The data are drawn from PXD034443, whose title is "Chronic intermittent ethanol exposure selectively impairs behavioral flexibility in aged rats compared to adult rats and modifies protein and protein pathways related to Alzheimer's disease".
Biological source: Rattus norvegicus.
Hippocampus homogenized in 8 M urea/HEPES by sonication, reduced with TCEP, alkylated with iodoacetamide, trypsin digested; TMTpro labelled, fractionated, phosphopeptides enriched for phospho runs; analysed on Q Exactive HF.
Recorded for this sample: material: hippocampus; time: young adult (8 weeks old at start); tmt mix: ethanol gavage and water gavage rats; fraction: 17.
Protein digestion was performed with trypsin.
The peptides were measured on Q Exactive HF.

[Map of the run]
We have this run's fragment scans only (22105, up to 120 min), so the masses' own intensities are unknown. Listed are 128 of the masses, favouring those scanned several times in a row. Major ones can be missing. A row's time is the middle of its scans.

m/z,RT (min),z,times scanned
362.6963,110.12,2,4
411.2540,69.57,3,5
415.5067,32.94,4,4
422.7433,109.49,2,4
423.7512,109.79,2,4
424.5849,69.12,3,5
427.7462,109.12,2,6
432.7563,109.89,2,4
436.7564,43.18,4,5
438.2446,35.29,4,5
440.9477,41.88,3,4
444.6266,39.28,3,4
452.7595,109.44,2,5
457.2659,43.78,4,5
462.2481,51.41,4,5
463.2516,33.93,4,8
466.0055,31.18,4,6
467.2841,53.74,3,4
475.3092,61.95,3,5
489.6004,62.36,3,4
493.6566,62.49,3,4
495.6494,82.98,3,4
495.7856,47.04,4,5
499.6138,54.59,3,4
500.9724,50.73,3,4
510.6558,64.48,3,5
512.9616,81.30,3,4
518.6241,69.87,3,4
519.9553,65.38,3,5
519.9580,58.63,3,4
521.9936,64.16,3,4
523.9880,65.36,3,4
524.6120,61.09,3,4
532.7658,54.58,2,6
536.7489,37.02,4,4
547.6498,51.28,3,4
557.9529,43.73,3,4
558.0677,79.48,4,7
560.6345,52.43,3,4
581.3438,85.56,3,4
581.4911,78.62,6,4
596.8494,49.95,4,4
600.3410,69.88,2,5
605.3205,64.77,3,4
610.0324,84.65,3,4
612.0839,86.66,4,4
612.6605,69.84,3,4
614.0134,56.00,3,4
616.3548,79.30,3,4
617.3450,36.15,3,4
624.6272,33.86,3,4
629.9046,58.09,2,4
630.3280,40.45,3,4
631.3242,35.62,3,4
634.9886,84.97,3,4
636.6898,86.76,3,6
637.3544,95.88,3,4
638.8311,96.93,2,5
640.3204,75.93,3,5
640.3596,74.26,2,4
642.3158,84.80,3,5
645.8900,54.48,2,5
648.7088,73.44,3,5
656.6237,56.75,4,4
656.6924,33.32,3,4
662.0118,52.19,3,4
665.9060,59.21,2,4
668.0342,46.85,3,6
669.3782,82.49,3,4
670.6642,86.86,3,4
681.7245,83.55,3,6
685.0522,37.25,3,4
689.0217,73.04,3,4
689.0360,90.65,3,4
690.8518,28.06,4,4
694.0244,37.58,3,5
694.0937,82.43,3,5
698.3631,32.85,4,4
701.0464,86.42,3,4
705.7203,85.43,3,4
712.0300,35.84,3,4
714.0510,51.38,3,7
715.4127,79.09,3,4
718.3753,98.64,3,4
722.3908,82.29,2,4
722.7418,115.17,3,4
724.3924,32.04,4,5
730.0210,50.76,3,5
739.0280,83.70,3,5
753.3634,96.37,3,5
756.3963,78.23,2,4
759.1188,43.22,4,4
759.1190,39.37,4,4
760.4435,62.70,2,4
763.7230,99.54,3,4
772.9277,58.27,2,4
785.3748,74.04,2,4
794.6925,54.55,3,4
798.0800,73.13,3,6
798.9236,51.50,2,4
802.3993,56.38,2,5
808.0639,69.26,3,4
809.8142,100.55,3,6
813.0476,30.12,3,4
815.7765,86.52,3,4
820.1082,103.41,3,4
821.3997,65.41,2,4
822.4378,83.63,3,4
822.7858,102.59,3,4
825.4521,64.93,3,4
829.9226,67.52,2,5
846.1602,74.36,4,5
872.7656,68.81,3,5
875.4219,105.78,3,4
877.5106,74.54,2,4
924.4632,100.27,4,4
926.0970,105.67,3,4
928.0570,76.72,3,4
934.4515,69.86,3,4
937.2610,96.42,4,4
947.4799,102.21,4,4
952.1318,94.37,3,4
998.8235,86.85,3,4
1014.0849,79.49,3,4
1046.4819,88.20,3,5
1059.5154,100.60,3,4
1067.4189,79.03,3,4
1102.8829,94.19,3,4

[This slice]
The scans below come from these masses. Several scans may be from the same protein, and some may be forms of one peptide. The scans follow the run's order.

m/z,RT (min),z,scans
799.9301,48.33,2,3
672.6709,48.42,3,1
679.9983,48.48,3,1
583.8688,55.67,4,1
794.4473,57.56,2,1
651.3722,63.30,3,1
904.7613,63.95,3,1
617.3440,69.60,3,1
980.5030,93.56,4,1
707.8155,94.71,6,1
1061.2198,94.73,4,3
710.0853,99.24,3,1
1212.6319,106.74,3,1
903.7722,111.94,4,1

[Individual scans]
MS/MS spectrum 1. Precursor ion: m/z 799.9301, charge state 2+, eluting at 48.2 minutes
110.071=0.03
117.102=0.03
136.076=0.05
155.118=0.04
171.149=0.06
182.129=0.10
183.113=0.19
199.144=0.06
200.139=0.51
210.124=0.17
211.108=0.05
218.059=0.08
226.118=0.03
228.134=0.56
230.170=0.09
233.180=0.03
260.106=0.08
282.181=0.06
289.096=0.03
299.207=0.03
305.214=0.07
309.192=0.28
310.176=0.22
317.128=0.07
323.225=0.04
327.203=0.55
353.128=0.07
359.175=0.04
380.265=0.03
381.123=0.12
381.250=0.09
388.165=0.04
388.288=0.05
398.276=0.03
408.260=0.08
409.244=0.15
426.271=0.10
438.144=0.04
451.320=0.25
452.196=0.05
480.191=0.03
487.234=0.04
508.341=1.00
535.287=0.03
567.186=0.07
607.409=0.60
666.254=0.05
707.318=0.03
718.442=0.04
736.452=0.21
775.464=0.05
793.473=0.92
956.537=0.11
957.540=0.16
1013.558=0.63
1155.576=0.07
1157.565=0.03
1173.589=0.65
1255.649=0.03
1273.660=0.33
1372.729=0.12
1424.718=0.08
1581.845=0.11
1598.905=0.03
Sequence: QVVVC[+57.0215]GYGEVGK[+304.2071], probability 0.99
Protein: S-adenosylhomocysteine hydrolase-like protein 1 (Ahcyl1, B5DFN2)
Assignments:
- imm. Y, 136.08
- internal VV-CO, 171.15
- internal VV, 199.14
- a2, 200.14
- b2-H2O, 210.12
- b2-NH3, 211.11
- internal C[+57.0215]G, 218.06
- b2, 228.13
- internal VC[+57.0215], 260.11
- a3, 299.21
- cleaved tag, 305.21
- b3-H2O, 309.19
- b3-NH3, 310.18
- internal VC[+57.0215]G, 317.13
- b3, 327.20
- internal VVC[+57.0215], 359.18
- internal C[+57.0215]GY, 381.12
- a4, 398.28
- b4-H2O, 408.26
- b4-NH3, 409.24
- b4, 426.27
- internal C[+57.0215]GYG, 438.14
- y1, 451.32
- internal VC[+57.0215]GY, 480.19
- y2, 508.34
- y3, 607.41
- y4-H2O, 718.44
- y4, 736.45
- y5-H2O, 775.46
- y5, 793.47
- y6, 956.54
- y7, 1013.56
- y8-H2O, 1155.58
- y8, 1173.59

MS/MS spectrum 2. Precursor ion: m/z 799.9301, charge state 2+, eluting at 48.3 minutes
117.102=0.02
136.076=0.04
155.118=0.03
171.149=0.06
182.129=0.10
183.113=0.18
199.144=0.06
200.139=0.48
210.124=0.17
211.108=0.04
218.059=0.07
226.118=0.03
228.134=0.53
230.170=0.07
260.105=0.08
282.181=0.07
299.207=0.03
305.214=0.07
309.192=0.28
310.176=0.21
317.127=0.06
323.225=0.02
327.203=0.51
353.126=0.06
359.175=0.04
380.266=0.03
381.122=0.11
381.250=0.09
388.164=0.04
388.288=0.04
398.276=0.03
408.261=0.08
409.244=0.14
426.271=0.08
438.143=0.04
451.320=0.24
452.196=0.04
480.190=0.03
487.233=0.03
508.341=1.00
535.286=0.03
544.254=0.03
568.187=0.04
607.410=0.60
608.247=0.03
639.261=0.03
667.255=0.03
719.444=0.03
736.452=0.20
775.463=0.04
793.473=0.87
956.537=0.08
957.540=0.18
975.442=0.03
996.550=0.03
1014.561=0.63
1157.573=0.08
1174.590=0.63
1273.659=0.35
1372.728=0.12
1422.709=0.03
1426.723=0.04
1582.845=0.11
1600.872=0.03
The same precursor as scan 1 and at about the same time. Shared peaks include scan 1's b3, b4, y1, y2, y3, y4, y5 and y6.
Sequence: QVVVC[+57.0215]GYGEVGK[+304.2071], probability 0.99
Protein: S-adenosylhomocysteine hydrolase-like protein 1 (Ahcyl1, B5DFN2)
Assignments:
- imm. Y, 136.08
- internal VV-CO, 171.15
- internal VV, 199.14
- a2, 200.14
- b2-H2O, 210.12
- b2-NH3, 211.11
- internal C[+57.0215]G, 218.06
- b2, 228.13
- internal VC[+57.0215], 260.11
- a3, 299.21
- cleaved tag, 305.21
- b3-H2O, 309.19
- b3-NH3, 310.18
- internal VC[+57.0215]G, 317.13
- b3, 327.20
- internal VVC[+57.0215], 359.18
- internal C[+57.0215]GY, 381.12
- a4, 398.28
- b4-H2O, 408.26
- b4-NH3, 409.24
- b4, 426.27
- internal C[+57.0215]GYG, 438.14
- y1, 451.32
- internal VC[+57.0215]GY, 480.19
- y2, 508.34
- y3, 607.41
- y4, 736.45
- y5-H2O, 775.46
- y5, 793.47
- y6, 956.54

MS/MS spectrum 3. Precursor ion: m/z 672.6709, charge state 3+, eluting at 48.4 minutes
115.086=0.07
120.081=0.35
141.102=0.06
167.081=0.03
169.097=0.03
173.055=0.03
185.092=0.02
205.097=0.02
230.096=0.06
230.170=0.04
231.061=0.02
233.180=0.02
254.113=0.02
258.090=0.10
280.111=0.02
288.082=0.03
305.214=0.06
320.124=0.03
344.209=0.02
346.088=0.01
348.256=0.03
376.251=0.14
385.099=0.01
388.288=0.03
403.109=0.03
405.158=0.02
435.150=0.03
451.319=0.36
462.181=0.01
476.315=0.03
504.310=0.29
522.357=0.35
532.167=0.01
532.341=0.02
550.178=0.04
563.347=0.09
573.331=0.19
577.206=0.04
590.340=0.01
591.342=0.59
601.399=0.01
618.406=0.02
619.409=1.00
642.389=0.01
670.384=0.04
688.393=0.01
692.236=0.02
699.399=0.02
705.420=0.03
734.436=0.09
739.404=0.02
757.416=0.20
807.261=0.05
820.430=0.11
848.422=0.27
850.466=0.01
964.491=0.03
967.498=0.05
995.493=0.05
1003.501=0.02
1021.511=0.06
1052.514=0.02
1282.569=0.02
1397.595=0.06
Sequence: [+304.2071]-AQSPC[+57.0215]FGDDDPAK[+304.2071], probability 0.99
Protein: Secernin-1 (Scrn1, Q6AY84)
Assignments:
- imm. F, 120.08
- internal PA-CO, 141.10
- internal SP-H2O, 167.08
- internal PA, 169.10
- internal GD, 173.06
- internal SP, 185.09
- internal FG, 205.10
- internal PC[+57.0215]-CO, 230.10
- internal DD, 231.06
- internal PC[+57.0215], 258.09
- internal GDD, 288.08
- cleaved tag, 305.21
- internal FGD, 320.12
- internal DDD, 346.09
- a1, 348.26
- b1, 376.25
- internal GDDD, 403.11
- internal PC[+57.0215]F, 405.16
- internal FGDD, 435.15
- y1, 451.32
- internal PC[+57.0215]FG, 462.18
- a2, 476.32
- b2, 504.31
- y2, 522.36
- a3, 563.35
- b3-H2O, 573.33
- internal PC[+57.0215]FGD, 577.21
- b3, 591.34
- y3-H2O, 601.40
- y3, 619.41
- b4-H2O, 670.38
- b4, 688.39
- internal PC[+57.0215]FGDD, 692.24
- y4, 734.44
- a5, 820.43
- b5, 848.42
- y6, 964.49
- a6, 967.50
- b6, 995.49
- y7-H2O, 1003.50
- y7, 1021.51
- b7, 1052.51
- b9, 1282.57
- b10, 1397.60

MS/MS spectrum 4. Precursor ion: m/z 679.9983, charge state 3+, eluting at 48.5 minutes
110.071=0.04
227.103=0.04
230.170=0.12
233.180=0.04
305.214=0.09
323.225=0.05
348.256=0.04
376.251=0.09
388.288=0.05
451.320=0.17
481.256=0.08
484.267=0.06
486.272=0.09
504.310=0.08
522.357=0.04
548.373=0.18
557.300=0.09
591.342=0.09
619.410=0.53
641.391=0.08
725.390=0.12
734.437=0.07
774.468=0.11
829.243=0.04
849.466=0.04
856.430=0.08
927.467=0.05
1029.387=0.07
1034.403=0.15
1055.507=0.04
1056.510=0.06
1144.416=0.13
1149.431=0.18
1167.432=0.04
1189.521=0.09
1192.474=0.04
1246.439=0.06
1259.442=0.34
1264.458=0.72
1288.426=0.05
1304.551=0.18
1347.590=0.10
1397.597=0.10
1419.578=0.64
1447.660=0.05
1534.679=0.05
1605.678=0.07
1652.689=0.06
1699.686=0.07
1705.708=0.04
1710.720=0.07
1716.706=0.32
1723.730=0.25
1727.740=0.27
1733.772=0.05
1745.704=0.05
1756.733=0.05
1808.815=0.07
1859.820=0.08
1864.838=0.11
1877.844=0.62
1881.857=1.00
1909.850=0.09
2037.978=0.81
Relative to scan 3, the neutral mass is about 21.98 Da heavier. The peaks in common include scan 3's b1, b2, b3, y1, y2, y3 and y4. Shifted by that mass: that scan's b9 to 1304.55, b10 to 1419.58.
Sequence: [+304.2071]-AQSPC[+57.0215]FGDDDPAK[+304.2071] plus a sodium ion in place of a proton (+21.982 Da), site not determined, probability 0.90
Protein: Secernin-1 (Scrn1, Q6AY84)
Assignments:
- cleaved tag, 305.21
- a1, 348.26
- b1, 376.25
- y1, 451.32
- b2, 504.31
- y2, 522.36
- b3, 591.34
- y3, 619.41
- y4, 734.44
- y5, 849.47
- b8, 1189.52
- b9, 1304.55
- b10, 1419.58
- y11, 1534.68
- parent, 2037.98

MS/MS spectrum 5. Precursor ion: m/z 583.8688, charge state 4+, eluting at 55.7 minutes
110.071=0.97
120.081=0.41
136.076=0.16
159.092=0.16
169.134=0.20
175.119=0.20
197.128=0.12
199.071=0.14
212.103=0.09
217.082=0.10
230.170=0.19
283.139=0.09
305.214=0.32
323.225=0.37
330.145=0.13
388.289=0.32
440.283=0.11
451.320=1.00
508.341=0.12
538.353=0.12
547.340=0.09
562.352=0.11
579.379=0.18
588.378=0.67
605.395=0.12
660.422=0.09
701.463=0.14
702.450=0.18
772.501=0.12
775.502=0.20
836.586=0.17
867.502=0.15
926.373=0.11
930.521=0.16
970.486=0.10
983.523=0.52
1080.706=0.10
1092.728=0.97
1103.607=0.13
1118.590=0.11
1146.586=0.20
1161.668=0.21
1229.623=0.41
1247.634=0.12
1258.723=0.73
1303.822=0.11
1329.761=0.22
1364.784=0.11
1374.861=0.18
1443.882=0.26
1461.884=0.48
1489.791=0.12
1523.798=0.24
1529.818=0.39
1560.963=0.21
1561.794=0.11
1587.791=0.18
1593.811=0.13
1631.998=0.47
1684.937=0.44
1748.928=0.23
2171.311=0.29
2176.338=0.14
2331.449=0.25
Sequence: [+304.2071]-ELLK[+304.2071]PNASVALHK[+304.2071], probability 0.99
Protein: 26S proteasome regulatory subunit 6B (Psmc4, Q63570)
Assignments:
- imm. H, 110.07
- internal PNA, 283.14
- cleaved tag, 305.21
- y1, 451.32
- b4-NH3 2+, 538.35
- b2, 547.34
- y2, 588.38
- b3, 660.42
- y3, 701.46
- y4, 772.50
- b4, 1092.73
- b6, 1303.82
- b7, 1374.86
- b8-H2O, 1443.88
- b8, 1461.88
- b9, 1560.96
- b10, 1632.00

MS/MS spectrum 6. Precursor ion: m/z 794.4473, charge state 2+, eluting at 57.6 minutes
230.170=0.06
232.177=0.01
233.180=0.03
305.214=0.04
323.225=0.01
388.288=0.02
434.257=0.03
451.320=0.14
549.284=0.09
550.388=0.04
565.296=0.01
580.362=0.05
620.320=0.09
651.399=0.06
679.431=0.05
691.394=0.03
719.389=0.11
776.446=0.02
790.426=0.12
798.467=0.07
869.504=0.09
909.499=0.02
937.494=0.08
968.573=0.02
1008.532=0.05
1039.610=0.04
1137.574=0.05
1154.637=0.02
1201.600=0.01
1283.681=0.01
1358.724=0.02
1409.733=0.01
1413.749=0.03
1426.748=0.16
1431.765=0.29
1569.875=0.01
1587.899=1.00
Sequence: [+304.2071]-EDAVAFAEK[+304.2071], probability 0.99
Protein: NADH dehydrogenase [ubiquinone] iron-sulfur protein 4, mitochondrial (Ndufs4, Q5XIF3)
Assignments:
- cleaved tag, 305.21
- b1, 434.26
- y1, 451.32
- b2, 549.28
- y2, 580.36
- b3, 620.32
- y3, 651.40
- a4, 691.39
- b4, 719.39
- b5, 790.43
- y4, 798.47
- y5, 869.50
- a6, 909.50
- b6, 937.49
- y6, 968.57
- b7, 1008.53
- y7, 1039.61
- b8, 1137.57
- y8, 1154.64

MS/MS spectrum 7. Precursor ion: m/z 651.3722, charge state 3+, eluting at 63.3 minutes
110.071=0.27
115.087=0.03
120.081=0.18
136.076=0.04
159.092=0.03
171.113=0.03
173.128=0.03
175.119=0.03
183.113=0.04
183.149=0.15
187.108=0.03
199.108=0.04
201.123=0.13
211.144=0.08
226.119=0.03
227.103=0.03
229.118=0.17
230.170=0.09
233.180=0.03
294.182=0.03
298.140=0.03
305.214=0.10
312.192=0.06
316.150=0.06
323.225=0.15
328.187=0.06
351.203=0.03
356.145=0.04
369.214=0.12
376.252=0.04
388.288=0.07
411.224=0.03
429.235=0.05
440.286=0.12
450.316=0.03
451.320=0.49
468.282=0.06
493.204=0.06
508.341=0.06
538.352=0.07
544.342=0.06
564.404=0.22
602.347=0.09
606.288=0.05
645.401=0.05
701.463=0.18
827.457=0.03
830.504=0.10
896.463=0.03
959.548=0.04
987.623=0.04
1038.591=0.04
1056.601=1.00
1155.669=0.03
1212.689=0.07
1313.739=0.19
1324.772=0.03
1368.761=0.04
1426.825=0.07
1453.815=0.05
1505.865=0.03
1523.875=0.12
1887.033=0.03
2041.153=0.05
Sequence: LDVTPLTGVPEEHIK[+304.2071], probability 0.99
Protein: NADH dehydrogenase [ubiquinone] iron-sulfur protein 4, mitochondrial (Ndufs4, Q5XIF3)
Assignments:
- imm. H, 110.07
- internal TP-CO, 171.11
- internal PL-CO, 183.15
- internal TP, 199.11
- a2, 201.12
- internal PL, 211.14
- internal PE, 227.10
- b2, 229.12
- internal TPL-H2O, 294.18
- internal DVT-H2O, 298.14
- cleaved tag, 305.21
- internal TPL, 312.19
- internal DVT, 316.15
- b3, 328.19
- internal PEE, 356.15
- internal PLTG, 369.21
- b4-H2O, 411.22
- b4, 429.24
- y1, 451.32
- internal PLTGV, 468.28
- internal PEEH, 493.20
- y2, 564.40
- internal PEEHI, 606.29
- y3, 701.46
- y4, 830.50
- y5, 959.55
- y6-H2O, 1038.59
- y6, 1056.60
- y7, 1155.67
- y8, 1212.69
- y9, 1313.74
- y10, 1426.83
- y11-H2O, 1505.87
- y11, 1523.88

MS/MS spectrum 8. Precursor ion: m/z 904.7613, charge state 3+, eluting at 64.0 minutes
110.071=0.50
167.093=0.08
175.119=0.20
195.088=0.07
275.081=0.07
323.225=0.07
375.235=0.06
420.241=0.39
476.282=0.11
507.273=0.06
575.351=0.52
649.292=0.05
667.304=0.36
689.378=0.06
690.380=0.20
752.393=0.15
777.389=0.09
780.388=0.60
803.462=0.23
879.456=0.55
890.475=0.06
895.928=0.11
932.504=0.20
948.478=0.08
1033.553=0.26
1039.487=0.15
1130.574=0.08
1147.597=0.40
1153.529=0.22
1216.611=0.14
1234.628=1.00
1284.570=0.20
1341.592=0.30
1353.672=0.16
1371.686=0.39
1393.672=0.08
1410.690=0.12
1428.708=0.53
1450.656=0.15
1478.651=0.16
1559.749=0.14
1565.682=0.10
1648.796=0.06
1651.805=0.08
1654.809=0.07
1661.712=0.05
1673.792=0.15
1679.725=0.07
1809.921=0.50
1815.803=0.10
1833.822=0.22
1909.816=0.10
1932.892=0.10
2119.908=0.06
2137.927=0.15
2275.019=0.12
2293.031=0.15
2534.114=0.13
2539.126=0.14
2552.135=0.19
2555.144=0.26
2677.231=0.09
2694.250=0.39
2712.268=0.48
Sequence: [+304.2071]-N[+0.9840]SC[+57.0215]IVC[+57.0215]NMGHSNTEIDVTSLR, probability 0.99
Protein: S-adenosylhomocysteine hydrolase-like protein 1 (Ahcyl1, B5DFN2)
Assignments:
- imm. H, 110.07
- internal GH-CO, 167.09
- y1, 175.12
- internal GH, 195.09
- internal C[+57.0215]N, 275.08
- y3, 375.24
- b1, 420.24
- y4, 476.28
- b2, 507.27
- y5, 575.35
- b3-H2O, 649.29
- b3, 667.30
- y6, 690.38
- a4, 752.39
- b4, 780.39
- y7, 803.46
- b5, 879.46
- y8, 932.50
- y9, 1033.55
- b6, 1039.49
- y10-NH3, 1130.57
- y10, 1147.60
- b7, 1153.53
- y11-H2O, 1216.61
- y11, 1234.63
- b8, 1284.57
- b9, 1341.59
- y12-H2O, 1353.67
- y12, 1371.69
- y13-H2O, 1410.69
- y13, 1428.71
- a10, 1450.66
- b10, 1478.65
- y14, 1559.75
- b11, 1565.68
- b12-H2O, 1661.71
- y15, 1673.79
- b12, 1679.73
- y16-H2O, 1815.80
- y16, 1833.82
- b14, 1909.82
- y17, 1932.89
- b16-H2O, 2119.91
- b16, 2137.93
- y20-H2O, 2275.02
- y20, 2293.03
- parent, 2712.27

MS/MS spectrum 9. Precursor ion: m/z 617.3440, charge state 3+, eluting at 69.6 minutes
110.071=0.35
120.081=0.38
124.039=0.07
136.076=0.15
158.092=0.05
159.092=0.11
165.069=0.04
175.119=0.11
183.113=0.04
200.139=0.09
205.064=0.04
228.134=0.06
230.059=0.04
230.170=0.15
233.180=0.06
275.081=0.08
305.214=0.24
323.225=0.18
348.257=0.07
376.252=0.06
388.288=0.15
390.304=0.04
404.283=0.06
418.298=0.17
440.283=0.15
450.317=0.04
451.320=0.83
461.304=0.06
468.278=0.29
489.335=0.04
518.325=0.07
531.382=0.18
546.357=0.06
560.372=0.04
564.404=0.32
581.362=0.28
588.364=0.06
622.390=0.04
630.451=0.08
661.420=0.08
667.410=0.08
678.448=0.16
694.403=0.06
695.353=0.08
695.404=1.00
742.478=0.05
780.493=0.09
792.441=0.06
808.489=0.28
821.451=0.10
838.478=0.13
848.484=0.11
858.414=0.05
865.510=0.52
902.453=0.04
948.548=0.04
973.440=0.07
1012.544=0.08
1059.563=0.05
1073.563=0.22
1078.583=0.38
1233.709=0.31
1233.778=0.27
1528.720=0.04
Sequence: [+304.2071]-YLNLGM[+15.9949]C[+57.0215]NLK[+304.2071], probability 0.60 or [+304.2071]-YLNLGM[+15.9949]C[+57.0215]NIK[+304.2071], probability 0.40
Protein: Leucine-rich repeat-containing protein 4B (Lrrc4b, P0CC10) (or a close relative)
Assignments (top candidate):
- imm. Y, 136.08
- internal LN-CO, 200.14
- internal GM[+15.9949], 205.06
- internal LN, 228.13
- internal C[+57.0215]N, 275.08
- cleaved tag, 305.21
- a1, 440.28
- y1, 451.32
- b1, 468.28
- y2, 564.40
- b2, 581.36
- y3-NH3, 661.42
- a3, 667.41
- y3, 678.45
- b3, 695.40
- a4, 780.49
- b4, 808.49
- y4-NH3, 821.45
- y4, 838.48
- b5-NH3, 848.48
- b5, 865.51
- b6-CH4SO, 948.55
- b6, 1012.54

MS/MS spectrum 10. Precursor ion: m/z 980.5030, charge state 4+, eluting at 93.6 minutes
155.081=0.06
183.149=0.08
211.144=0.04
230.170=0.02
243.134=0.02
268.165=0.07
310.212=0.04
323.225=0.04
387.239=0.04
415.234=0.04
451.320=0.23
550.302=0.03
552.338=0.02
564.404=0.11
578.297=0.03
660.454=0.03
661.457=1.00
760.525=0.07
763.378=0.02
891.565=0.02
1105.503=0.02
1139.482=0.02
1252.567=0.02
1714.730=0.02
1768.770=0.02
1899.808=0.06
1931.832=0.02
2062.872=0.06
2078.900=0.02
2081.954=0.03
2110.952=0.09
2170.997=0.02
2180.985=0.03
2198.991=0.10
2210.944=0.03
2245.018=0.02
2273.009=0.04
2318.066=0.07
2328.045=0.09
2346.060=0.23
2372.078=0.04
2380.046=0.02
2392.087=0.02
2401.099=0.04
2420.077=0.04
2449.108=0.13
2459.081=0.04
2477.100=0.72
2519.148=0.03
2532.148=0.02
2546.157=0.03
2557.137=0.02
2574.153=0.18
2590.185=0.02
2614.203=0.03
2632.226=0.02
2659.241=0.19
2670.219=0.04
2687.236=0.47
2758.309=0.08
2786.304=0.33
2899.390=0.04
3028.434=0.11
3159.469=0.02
Sequence: [+304.2071]-PGLFYGQC[+57.0215]SEIC[+57.0215]GSNHSFMPIVLEMVPLK[+304.2071], probability 0.90
Protein: Cytochrome c oxidase subunit 2 (Mt-co2, P00406)
Assignments:
- internal PI-CO, 183.15
- internal PI, 211.14
- internal EI, 243.13
- internal PIV, 310.21
- y1, 451.32
- internal PIVLE, 552.34
- y2, 564.40
- y3, 661.46
- y4, 760.53
- y5, 891.57
- a17, 2171.00
- b17-H2O, 2180.99
- b17, 2198.99
- a18, 2318.07
- b18-H2O, 2328.05
- b18, 2346.06
- a19, 2449.11
- b19-H2O, 2459.08
- b19, 2477.10
- a20, 2546.16
- b20-NH3, 2557.14
- b20, 2574.15
- a21, 2659.24
- b21-NH3, 2670.22
- b21, 2687.24
- a22, 2758.31
- b22, 2786.30
- b23, 2899.39
- b24, 3028.43
- b25, 3159.47

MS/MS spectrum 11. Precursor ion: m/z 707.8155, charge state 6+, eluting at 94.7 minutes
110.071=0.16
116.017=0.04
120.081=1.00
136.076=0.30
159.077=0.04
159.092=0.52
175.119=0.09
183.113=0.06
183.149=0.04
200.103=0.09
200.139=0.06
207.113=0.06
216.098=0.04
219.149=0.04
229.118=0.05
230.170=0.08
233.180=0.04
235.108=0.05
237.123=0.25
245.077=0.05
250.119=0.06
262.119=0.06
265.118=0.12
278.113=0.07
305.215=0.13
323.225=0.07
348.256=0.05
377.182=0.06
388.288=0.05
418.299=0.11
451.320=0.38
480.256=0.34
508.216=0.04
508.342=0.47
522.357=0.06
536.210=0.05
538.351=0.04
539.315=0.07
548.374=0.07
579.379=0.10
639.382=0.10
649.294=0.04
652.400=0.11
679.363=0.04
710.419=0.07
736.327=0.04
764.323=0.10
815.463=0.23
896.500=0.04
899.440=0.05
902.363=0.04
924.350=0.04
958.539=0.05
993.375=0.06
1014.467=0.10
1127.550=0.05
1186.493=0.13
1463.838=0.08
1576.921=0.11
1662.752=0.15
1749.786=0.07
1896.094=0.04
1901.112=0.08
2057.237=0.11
Sequence: TYAQSQGWWTGEDEFNFAQVFSPADDHLDC[+57.0215]C[+57.0215]AGK[+304.2071], probability 0.90
Protein: Secernin-1 (Scrn1, Q6AY84)
Assignments:
- imm. H, 110.07
- imm. F, 120.08
- imm. Y, 136.08
- internal TG, 159.08
- imm. W, 159.09
- internal AQ, 200.10
- internal YA-CO, 207.11
- internal QS, 216.10
- internal LD, 229.12
- internal YA, 235.11
- a2, 237.12
- internal ED, 245.08
- internal FN, 262.12
- b2, 265.12
- cleaved tag, 305.22
- y1, 451.32
- y2, 508.34
- internal PADDH, 536.21
- y3, 579.38
- internal PADDHL, 649.29
- b7, 736.33
- y5, 899.44
- y6, 1014.47
- y7, 1127.55
- y12, 1662.75
- y13, 1749.79

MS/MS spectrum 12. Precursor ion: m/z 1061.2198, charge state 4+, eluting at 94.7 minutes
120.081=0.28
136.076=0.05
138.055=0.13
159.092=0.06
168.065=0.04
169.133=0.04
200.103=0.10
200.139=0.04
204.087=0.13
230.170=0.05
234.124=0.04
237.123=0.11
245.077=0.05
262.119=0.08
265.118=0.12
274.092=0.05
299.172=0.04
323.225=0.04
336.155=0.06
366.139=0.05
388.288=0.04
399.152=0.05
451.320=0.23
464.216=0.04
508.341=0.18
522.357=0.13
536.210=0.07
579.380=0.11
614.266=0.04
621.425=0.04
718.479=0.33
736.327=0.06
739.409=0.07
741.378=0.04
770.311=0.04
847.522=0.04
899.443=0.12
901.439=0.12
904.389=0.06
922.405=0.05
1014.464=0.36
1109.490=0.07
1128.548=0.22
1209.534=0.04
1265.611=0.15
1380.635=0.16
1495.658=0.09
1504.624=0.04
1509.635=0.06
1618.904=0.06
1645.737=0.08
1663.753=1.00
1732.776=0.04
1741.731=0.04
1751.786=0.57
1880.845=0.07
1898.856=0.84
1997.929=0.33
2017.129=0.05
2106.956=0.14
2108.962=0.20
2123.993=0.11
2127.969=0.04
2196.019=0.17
The same neutral mass as scan 11, in a different charge state and at about the same time. Shared peaks include that scan's b2, b7, y1, y2, y3, y5 and y6.
Sequence: TYAQSQGWWTGEDEFNFAQVFSPADDHLDC[+57.0215]C[+57.0215]AGK[+304.2071], probability 0.90
Protein: Secernin-1 (Scrn1, Q6AY84)
Assignments:
- imm. F, 120.08
- imm. Y, 136.08
- imm. W, 159.09
- a2, 237.12
- b2, 265.12
- internal AQV, 299.17
- b3, 336.16
- internal PADD, 399.15
- y1, 451.32
- b4, 464.22
- y2, 508.34
- internal PADDH, 536.21
- y3, 579.38
- b7, 736.33
- y4, 739.41
- y5, 899.44
- b8-H2O, 904.39
- b8, 922.41
- y6, 1014.46
- b10, 1209.53
- y12-NH3, 1645.74
- y16-NH3, 2106.96
- y16, 2123.99

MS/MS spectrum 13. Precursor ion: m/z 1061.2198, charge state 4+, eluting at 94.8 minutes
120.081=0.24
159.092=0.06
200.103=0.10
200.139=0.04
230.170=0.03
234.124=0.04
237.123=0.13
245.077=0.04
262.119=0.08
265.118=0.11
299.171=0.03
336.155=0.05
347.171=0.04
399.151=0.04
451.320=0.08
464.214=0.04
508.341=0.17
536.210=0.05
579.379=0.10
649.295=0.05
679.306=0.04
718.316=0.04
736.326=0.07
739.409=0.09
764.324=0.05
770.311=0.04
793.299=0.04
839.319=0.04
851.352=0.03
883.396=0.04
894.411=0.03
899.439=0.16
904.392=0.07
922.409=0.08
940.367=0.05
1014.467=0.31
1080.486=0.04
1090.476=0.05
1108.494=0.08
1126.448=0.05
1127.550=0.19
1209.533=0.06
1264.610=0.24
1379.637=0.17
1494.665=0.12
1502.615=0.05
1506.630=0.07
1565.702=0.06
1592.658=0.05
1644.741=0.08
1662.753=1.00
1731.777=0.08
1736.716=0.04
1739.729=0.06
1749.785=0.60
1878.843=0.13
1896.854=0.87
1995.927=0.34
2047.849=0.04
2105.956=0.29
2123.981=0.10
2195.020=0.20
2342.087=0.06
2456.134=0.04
The same precursor as scan 12 and at about the same time. Shared peaks include that scan's b10, y1, y2, y3, y4, y5, y6 and y16.
Sequence: TYAQSQGWWTGEDEFNFAQVFSPADDHLDC[+57.0215]C[+57.0215]AGK[+304.2071], probability 0.99
Protein: Secernin-1 (Scrn1, Q6AY84)
Assignments:
- imm. F, 120.08
- imm. W, 159.09
- internal AQ, 200.10
- internal FN-CO, 234.12
- a2, 237.12
- internal ED, 245.08
- internal FN, 262.12
- b2, 265.12
- internal AQV, 299.17
- b3, 336.16
- internal FAQ, 347.17
- internal PADD, 399.15
- y1, 451.32
- b4, 464.21
- y2, 508.34
- internal PADDH, 536.21
- y3, 579.38
- internal PADDHL, 649.30
- b6, 679.31
- b7-H2O, 718.32
- b7, 736.33
- y4, 739.41
- a8, 894.41
- y5, 899.44
- b8-H2O, 904.39
- b8, 922.41
- y6, 1014.47
- a9, 1080.49
- b9-H2O, 1090.48
- b9, 1108.49
- y7, 1127.55
- b10, 1209.53
- y8, 1264.61
- y9, 1379.64
- y10, 1494.67
- y11, 1565.70
- y12-H2O, 1644.74
- y12, 1662.75
- y13-H2O, 1731.78
- y13, 1749.79
- y14-H2O, 1878.84
- y14, 1896.85
- y15, 1995.93
- b17, 2047.85
- y16-H2O, 2105.96
- y16, 2123.98
- y17, 2195.02
- y18, 2342.09
- y19, 2456.13

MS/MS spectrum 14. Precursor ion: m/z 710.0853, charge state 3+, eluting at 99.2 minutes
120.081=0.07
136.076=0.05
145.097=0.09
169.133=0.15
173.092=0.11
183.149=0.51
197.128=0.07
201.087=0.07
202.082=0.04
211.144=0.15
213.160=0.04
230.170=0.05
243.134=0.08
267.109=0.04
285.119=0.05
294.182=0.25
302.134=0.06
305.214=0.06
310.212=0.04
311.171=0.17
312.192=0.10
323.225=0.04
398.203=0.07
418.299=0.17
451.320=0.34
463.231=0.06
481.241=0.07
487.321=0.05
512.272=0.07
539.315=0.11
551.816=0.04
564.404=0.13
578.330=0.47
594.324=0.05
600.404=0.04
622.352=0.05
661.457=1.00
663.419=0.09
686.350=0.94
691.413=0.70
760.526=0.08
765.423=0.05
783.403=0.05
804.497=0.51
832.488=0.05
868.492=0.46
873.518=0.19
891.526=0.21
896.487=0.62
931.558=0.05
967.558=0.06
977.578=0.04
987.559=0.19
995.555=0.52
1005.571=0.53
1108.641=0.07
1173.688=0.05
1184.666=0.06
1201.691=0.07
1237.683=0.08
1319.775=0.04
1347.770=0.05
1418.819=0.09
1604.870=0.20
Relative to scan 10, this peptide measures about 1790.75 Da lighter. Shared peaks include that scan's y1, y2, y3 and y4. Moved by the same mass: scan 10's b19 to 686.35 (b3 here), b20 to 783.40 (b4 here), b21 to 896.49 (b5 here), b22 to 995.56 (b6 here), b23 to 1108.64 (b7 here).
Sequence: [+304.2071]-SFM[+15.9949]PIVLEMVPLK[+304.2071], probability 0.99
Protein: Cytochrome c oxidase subunit 2 (Mt-co2, P00406)
Assignments:
- imm. F, 120.08
- cleaved tag, 305.21
- internal PIV, 310.21
- y1, 451.32
- b2, 539.32
- y2, 564.40
- b3-CH4SO, 622.35
- y3, 661.46
- b3, 686.35
- y4, 760.53
- b4, 783.40
- b5-CH4SO, 832.49
- a5, 868.49
- b5, 896.49
- b6-CH4SO, 931.56
- a6, 967.56
- b6, 995.56
- b7, 1108.64
- b8-CH4SO, 1173.69
- b8, 1237.68

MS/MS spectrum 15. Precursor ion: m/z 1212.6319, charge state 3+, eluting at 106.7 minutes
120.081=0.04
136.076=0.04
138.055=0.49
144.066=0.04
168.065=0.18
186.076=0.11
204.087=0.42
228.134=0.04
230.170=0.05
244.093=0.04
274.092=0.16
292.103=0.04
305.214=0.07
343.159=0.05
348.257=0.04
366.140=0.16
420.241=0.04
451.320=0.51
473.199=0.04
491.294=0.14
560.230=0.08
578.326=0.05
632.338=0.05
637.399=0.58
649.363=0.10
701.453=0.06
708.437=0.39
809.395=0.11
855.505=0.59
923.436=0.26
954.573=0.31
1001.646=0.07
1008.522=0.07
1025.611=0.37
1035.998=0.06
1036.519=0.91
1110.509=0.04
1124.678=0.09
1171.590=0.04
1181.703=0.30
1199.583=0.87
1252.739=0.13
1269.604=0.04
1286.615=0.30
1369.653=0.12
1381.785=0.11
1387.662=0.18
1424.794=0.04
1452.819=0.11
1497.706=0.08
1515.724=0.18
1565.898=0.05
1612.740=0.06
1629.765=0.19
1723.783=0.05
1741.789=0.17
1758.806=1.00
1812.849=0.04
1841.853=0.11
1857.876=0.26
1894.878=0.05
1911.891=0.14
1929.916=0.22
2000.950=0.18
Sequence: [+304.2071]-WSAC[+57.0215]NIYSTQNEVAAALAEAGVAVFAWK[+304.2071], probability 0.99
Protein: S-adenosylhomocysteine hydrolase-like protein 1 (Ahcyl1, B5DFN2)
Assignments:
- imm. F, 120.08
- imm. Y, 136.08
- internal NI, 228.13
- internal NE, 244.09
- cleaved tag, 305.21
- internal NEV, 343.16
- y1, 451.32
- internal TQNE, 473.20
- b1, 491.29
- b2, 578.33
- y2, 637.40
- b3, 649.36
- y3, 708.44
- b4, 809.40
- y4, 855.51
- b5, 923.44
- y5, 954.57
- a6, 1008.52
- y6, 1025.61
- b6, 1036.52
- y7, 1124.68
- a7, 1171.59
- y8, 1181.70
- b7, 1199.58
- y9, 1252.74
- b8, 1286.62
- b9-H2O, 1369.65
- y10, 1381.79
- b9, 1387.66
- y11, 1452.82
- b10-H2O, 1497.71
- b10, 1515.72
- y12, 1565.90
- b11-NH3, 1612.74
- b11, 1629.77
- b12-NH3, 1741.79
- b12, 1758.81
- b13, 1857.88
- b14-NH3, 1911.89

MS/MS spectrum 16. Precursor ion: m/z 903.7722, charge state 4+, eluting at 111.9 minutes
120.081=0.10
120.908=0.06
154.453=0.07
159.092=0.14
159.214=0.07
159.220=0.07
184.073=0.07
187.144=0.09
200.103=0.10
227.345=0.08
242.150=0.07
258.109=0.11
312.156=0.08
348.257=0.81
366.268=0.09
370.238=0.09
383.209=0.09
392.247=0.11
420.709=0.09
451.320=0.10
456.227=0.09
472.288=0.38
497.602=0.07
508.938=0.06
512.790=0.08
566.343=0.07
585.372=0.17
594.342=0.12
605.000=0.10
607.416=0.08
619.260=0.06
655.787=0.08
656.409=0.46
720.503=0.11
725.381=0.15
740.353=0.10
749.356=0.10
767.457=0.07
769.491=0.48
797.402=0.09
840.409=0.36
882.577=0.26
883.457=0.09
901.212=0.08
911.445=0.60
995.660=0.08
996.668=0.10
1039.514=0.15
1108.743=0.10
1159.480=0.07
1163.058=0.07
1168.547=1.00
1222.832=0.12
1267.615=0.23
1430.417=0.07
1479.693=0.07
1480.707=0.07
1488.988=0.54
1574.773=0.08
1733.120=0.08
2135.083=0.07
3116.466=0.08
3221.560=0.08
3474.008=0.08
Sequence: [+304.2071]-TSTMDAQEVETIWTILPAVILILIALPSLR, probability 0.99
Protein: Cytochrome c oxidase subunit 2 (Mt-co2, P00406)
Assignments:
- imm. W, 159.09
- internal AQ, 200.10
- internal QE, 258.11
- y4, 472.29
- a3, 566.34
- y5, 585.37
- b3, 594.34
- internal PAVILI, 607.42
- y6, 656.41
- b4, 725.38
- y7, 769.49
- b5, 840.41
- y8, 882.58
- a6, 883.46
- b6, 911.45
- y9, 995.66
- b7, 1039.51
- y10, 1108.74
- b8, 1168.55
- b9, 1267.62
- b11-H2O, 1479.69
- b11-H2O isotope, 1480.71
- y14, 1488.99

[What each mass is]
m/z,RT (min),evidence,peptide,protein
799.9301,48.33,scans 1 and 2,QVVVC[+57.0215]GYGEVGK[+304.2071],Ahcyl1
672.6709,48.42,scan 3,[+304.2071]-AQSPC[+57.0215]FGDDDPAK[+304.2071],Scrn1
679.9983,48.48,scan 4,"[+304.2071]-AQSPC[+57.0215]FGDDDPAK[+304.2071] and a sodium ion in place of a proton (+21.982 Da), position not fixed by the fragments",Scrn1
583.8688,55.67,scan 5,[+304.2071]-ELLK[+304.2071]PNASVALHK[+304.2071],Psmc4
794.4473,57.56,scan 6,[+304.2071]-EDAVAFAEK[+304.2071],Ndufs4
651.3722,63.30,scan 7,LDVTPLTGVPEEHIK[+304.2071],Ndufs4
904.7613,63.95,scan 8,[+304.2071]-N[+0.9840]SC[+57.0215]IVC[+57.0215]NMGHSNTEIDVTSLR,Ahcyl1
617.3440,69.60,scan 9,[+304.2071]-YLNLGM[+15.9949]C[+57.0215]NLK[+304.2071] (I or L uncertain),Lrrc4b (or a close relative)
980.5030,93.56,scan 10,[+304.2071]-PGLFYGQC[+57.0215]SEIC[+57.0215]GSNHSFMPIVLEMVPLK[+304.2071],Mt-co2
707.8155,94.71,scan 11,TYAQSQGWWTGEDEFNFAQVFSPADDHLDC[+57.0215]C[+57.0215]AGK[+304.2071],Scrn1
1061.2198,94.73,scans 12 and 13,TYAQSQGWWTGEDEFNFAQVFSPADDHLDC[+57.0215]C[+57.0215]AGK[+304.2071],Scrn1
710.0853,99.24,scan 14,[+304.2071]-SFM[+15.9949]PIVLEMVPLK[+304.2071],Mt-co2
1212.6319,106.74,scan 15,[+304.2071]-WSAC[+57.0215]NIYSTQNEVAAALAEAGVAVFAWK[+304.2071],Ahcyl1
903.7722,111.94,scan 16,[+304.2071]-TSTMDAQEVETIWTILPAVILILIALPSLR,Mt-co2

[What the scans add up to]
- Scans 1, 2, 8 and 15: 3 peptides of S-adenosylhomocysteine hydrolase-like protein 1 (Ahcyl1, B5DFN2). These scans cover residues 127-154, 266-277 and 343-363 of its 483 residues.
- Scans 3, 4, 11, 12 and 13: 2 peptides of Secernin-1 (Scrn1, Q6AY84). These scans cover residues 206-239 and 320-332 of its 414 residues.
- Scans 6 and 7: 2 peptides of NADH dehydrogenase [ubiquinone] iron-sulfur protein 4, mitochondrial (Ndufs4, Q5XIF3). These scans cover residues 59-73 and 132-140 of its 175 residues.
- Scans 10, 14 and 16: 3 peptides of Cytochrome c oxidase subunit 2 (Mt-co2, P00406). These scans cover residues 53-82 and 189-217 of its 227 residues.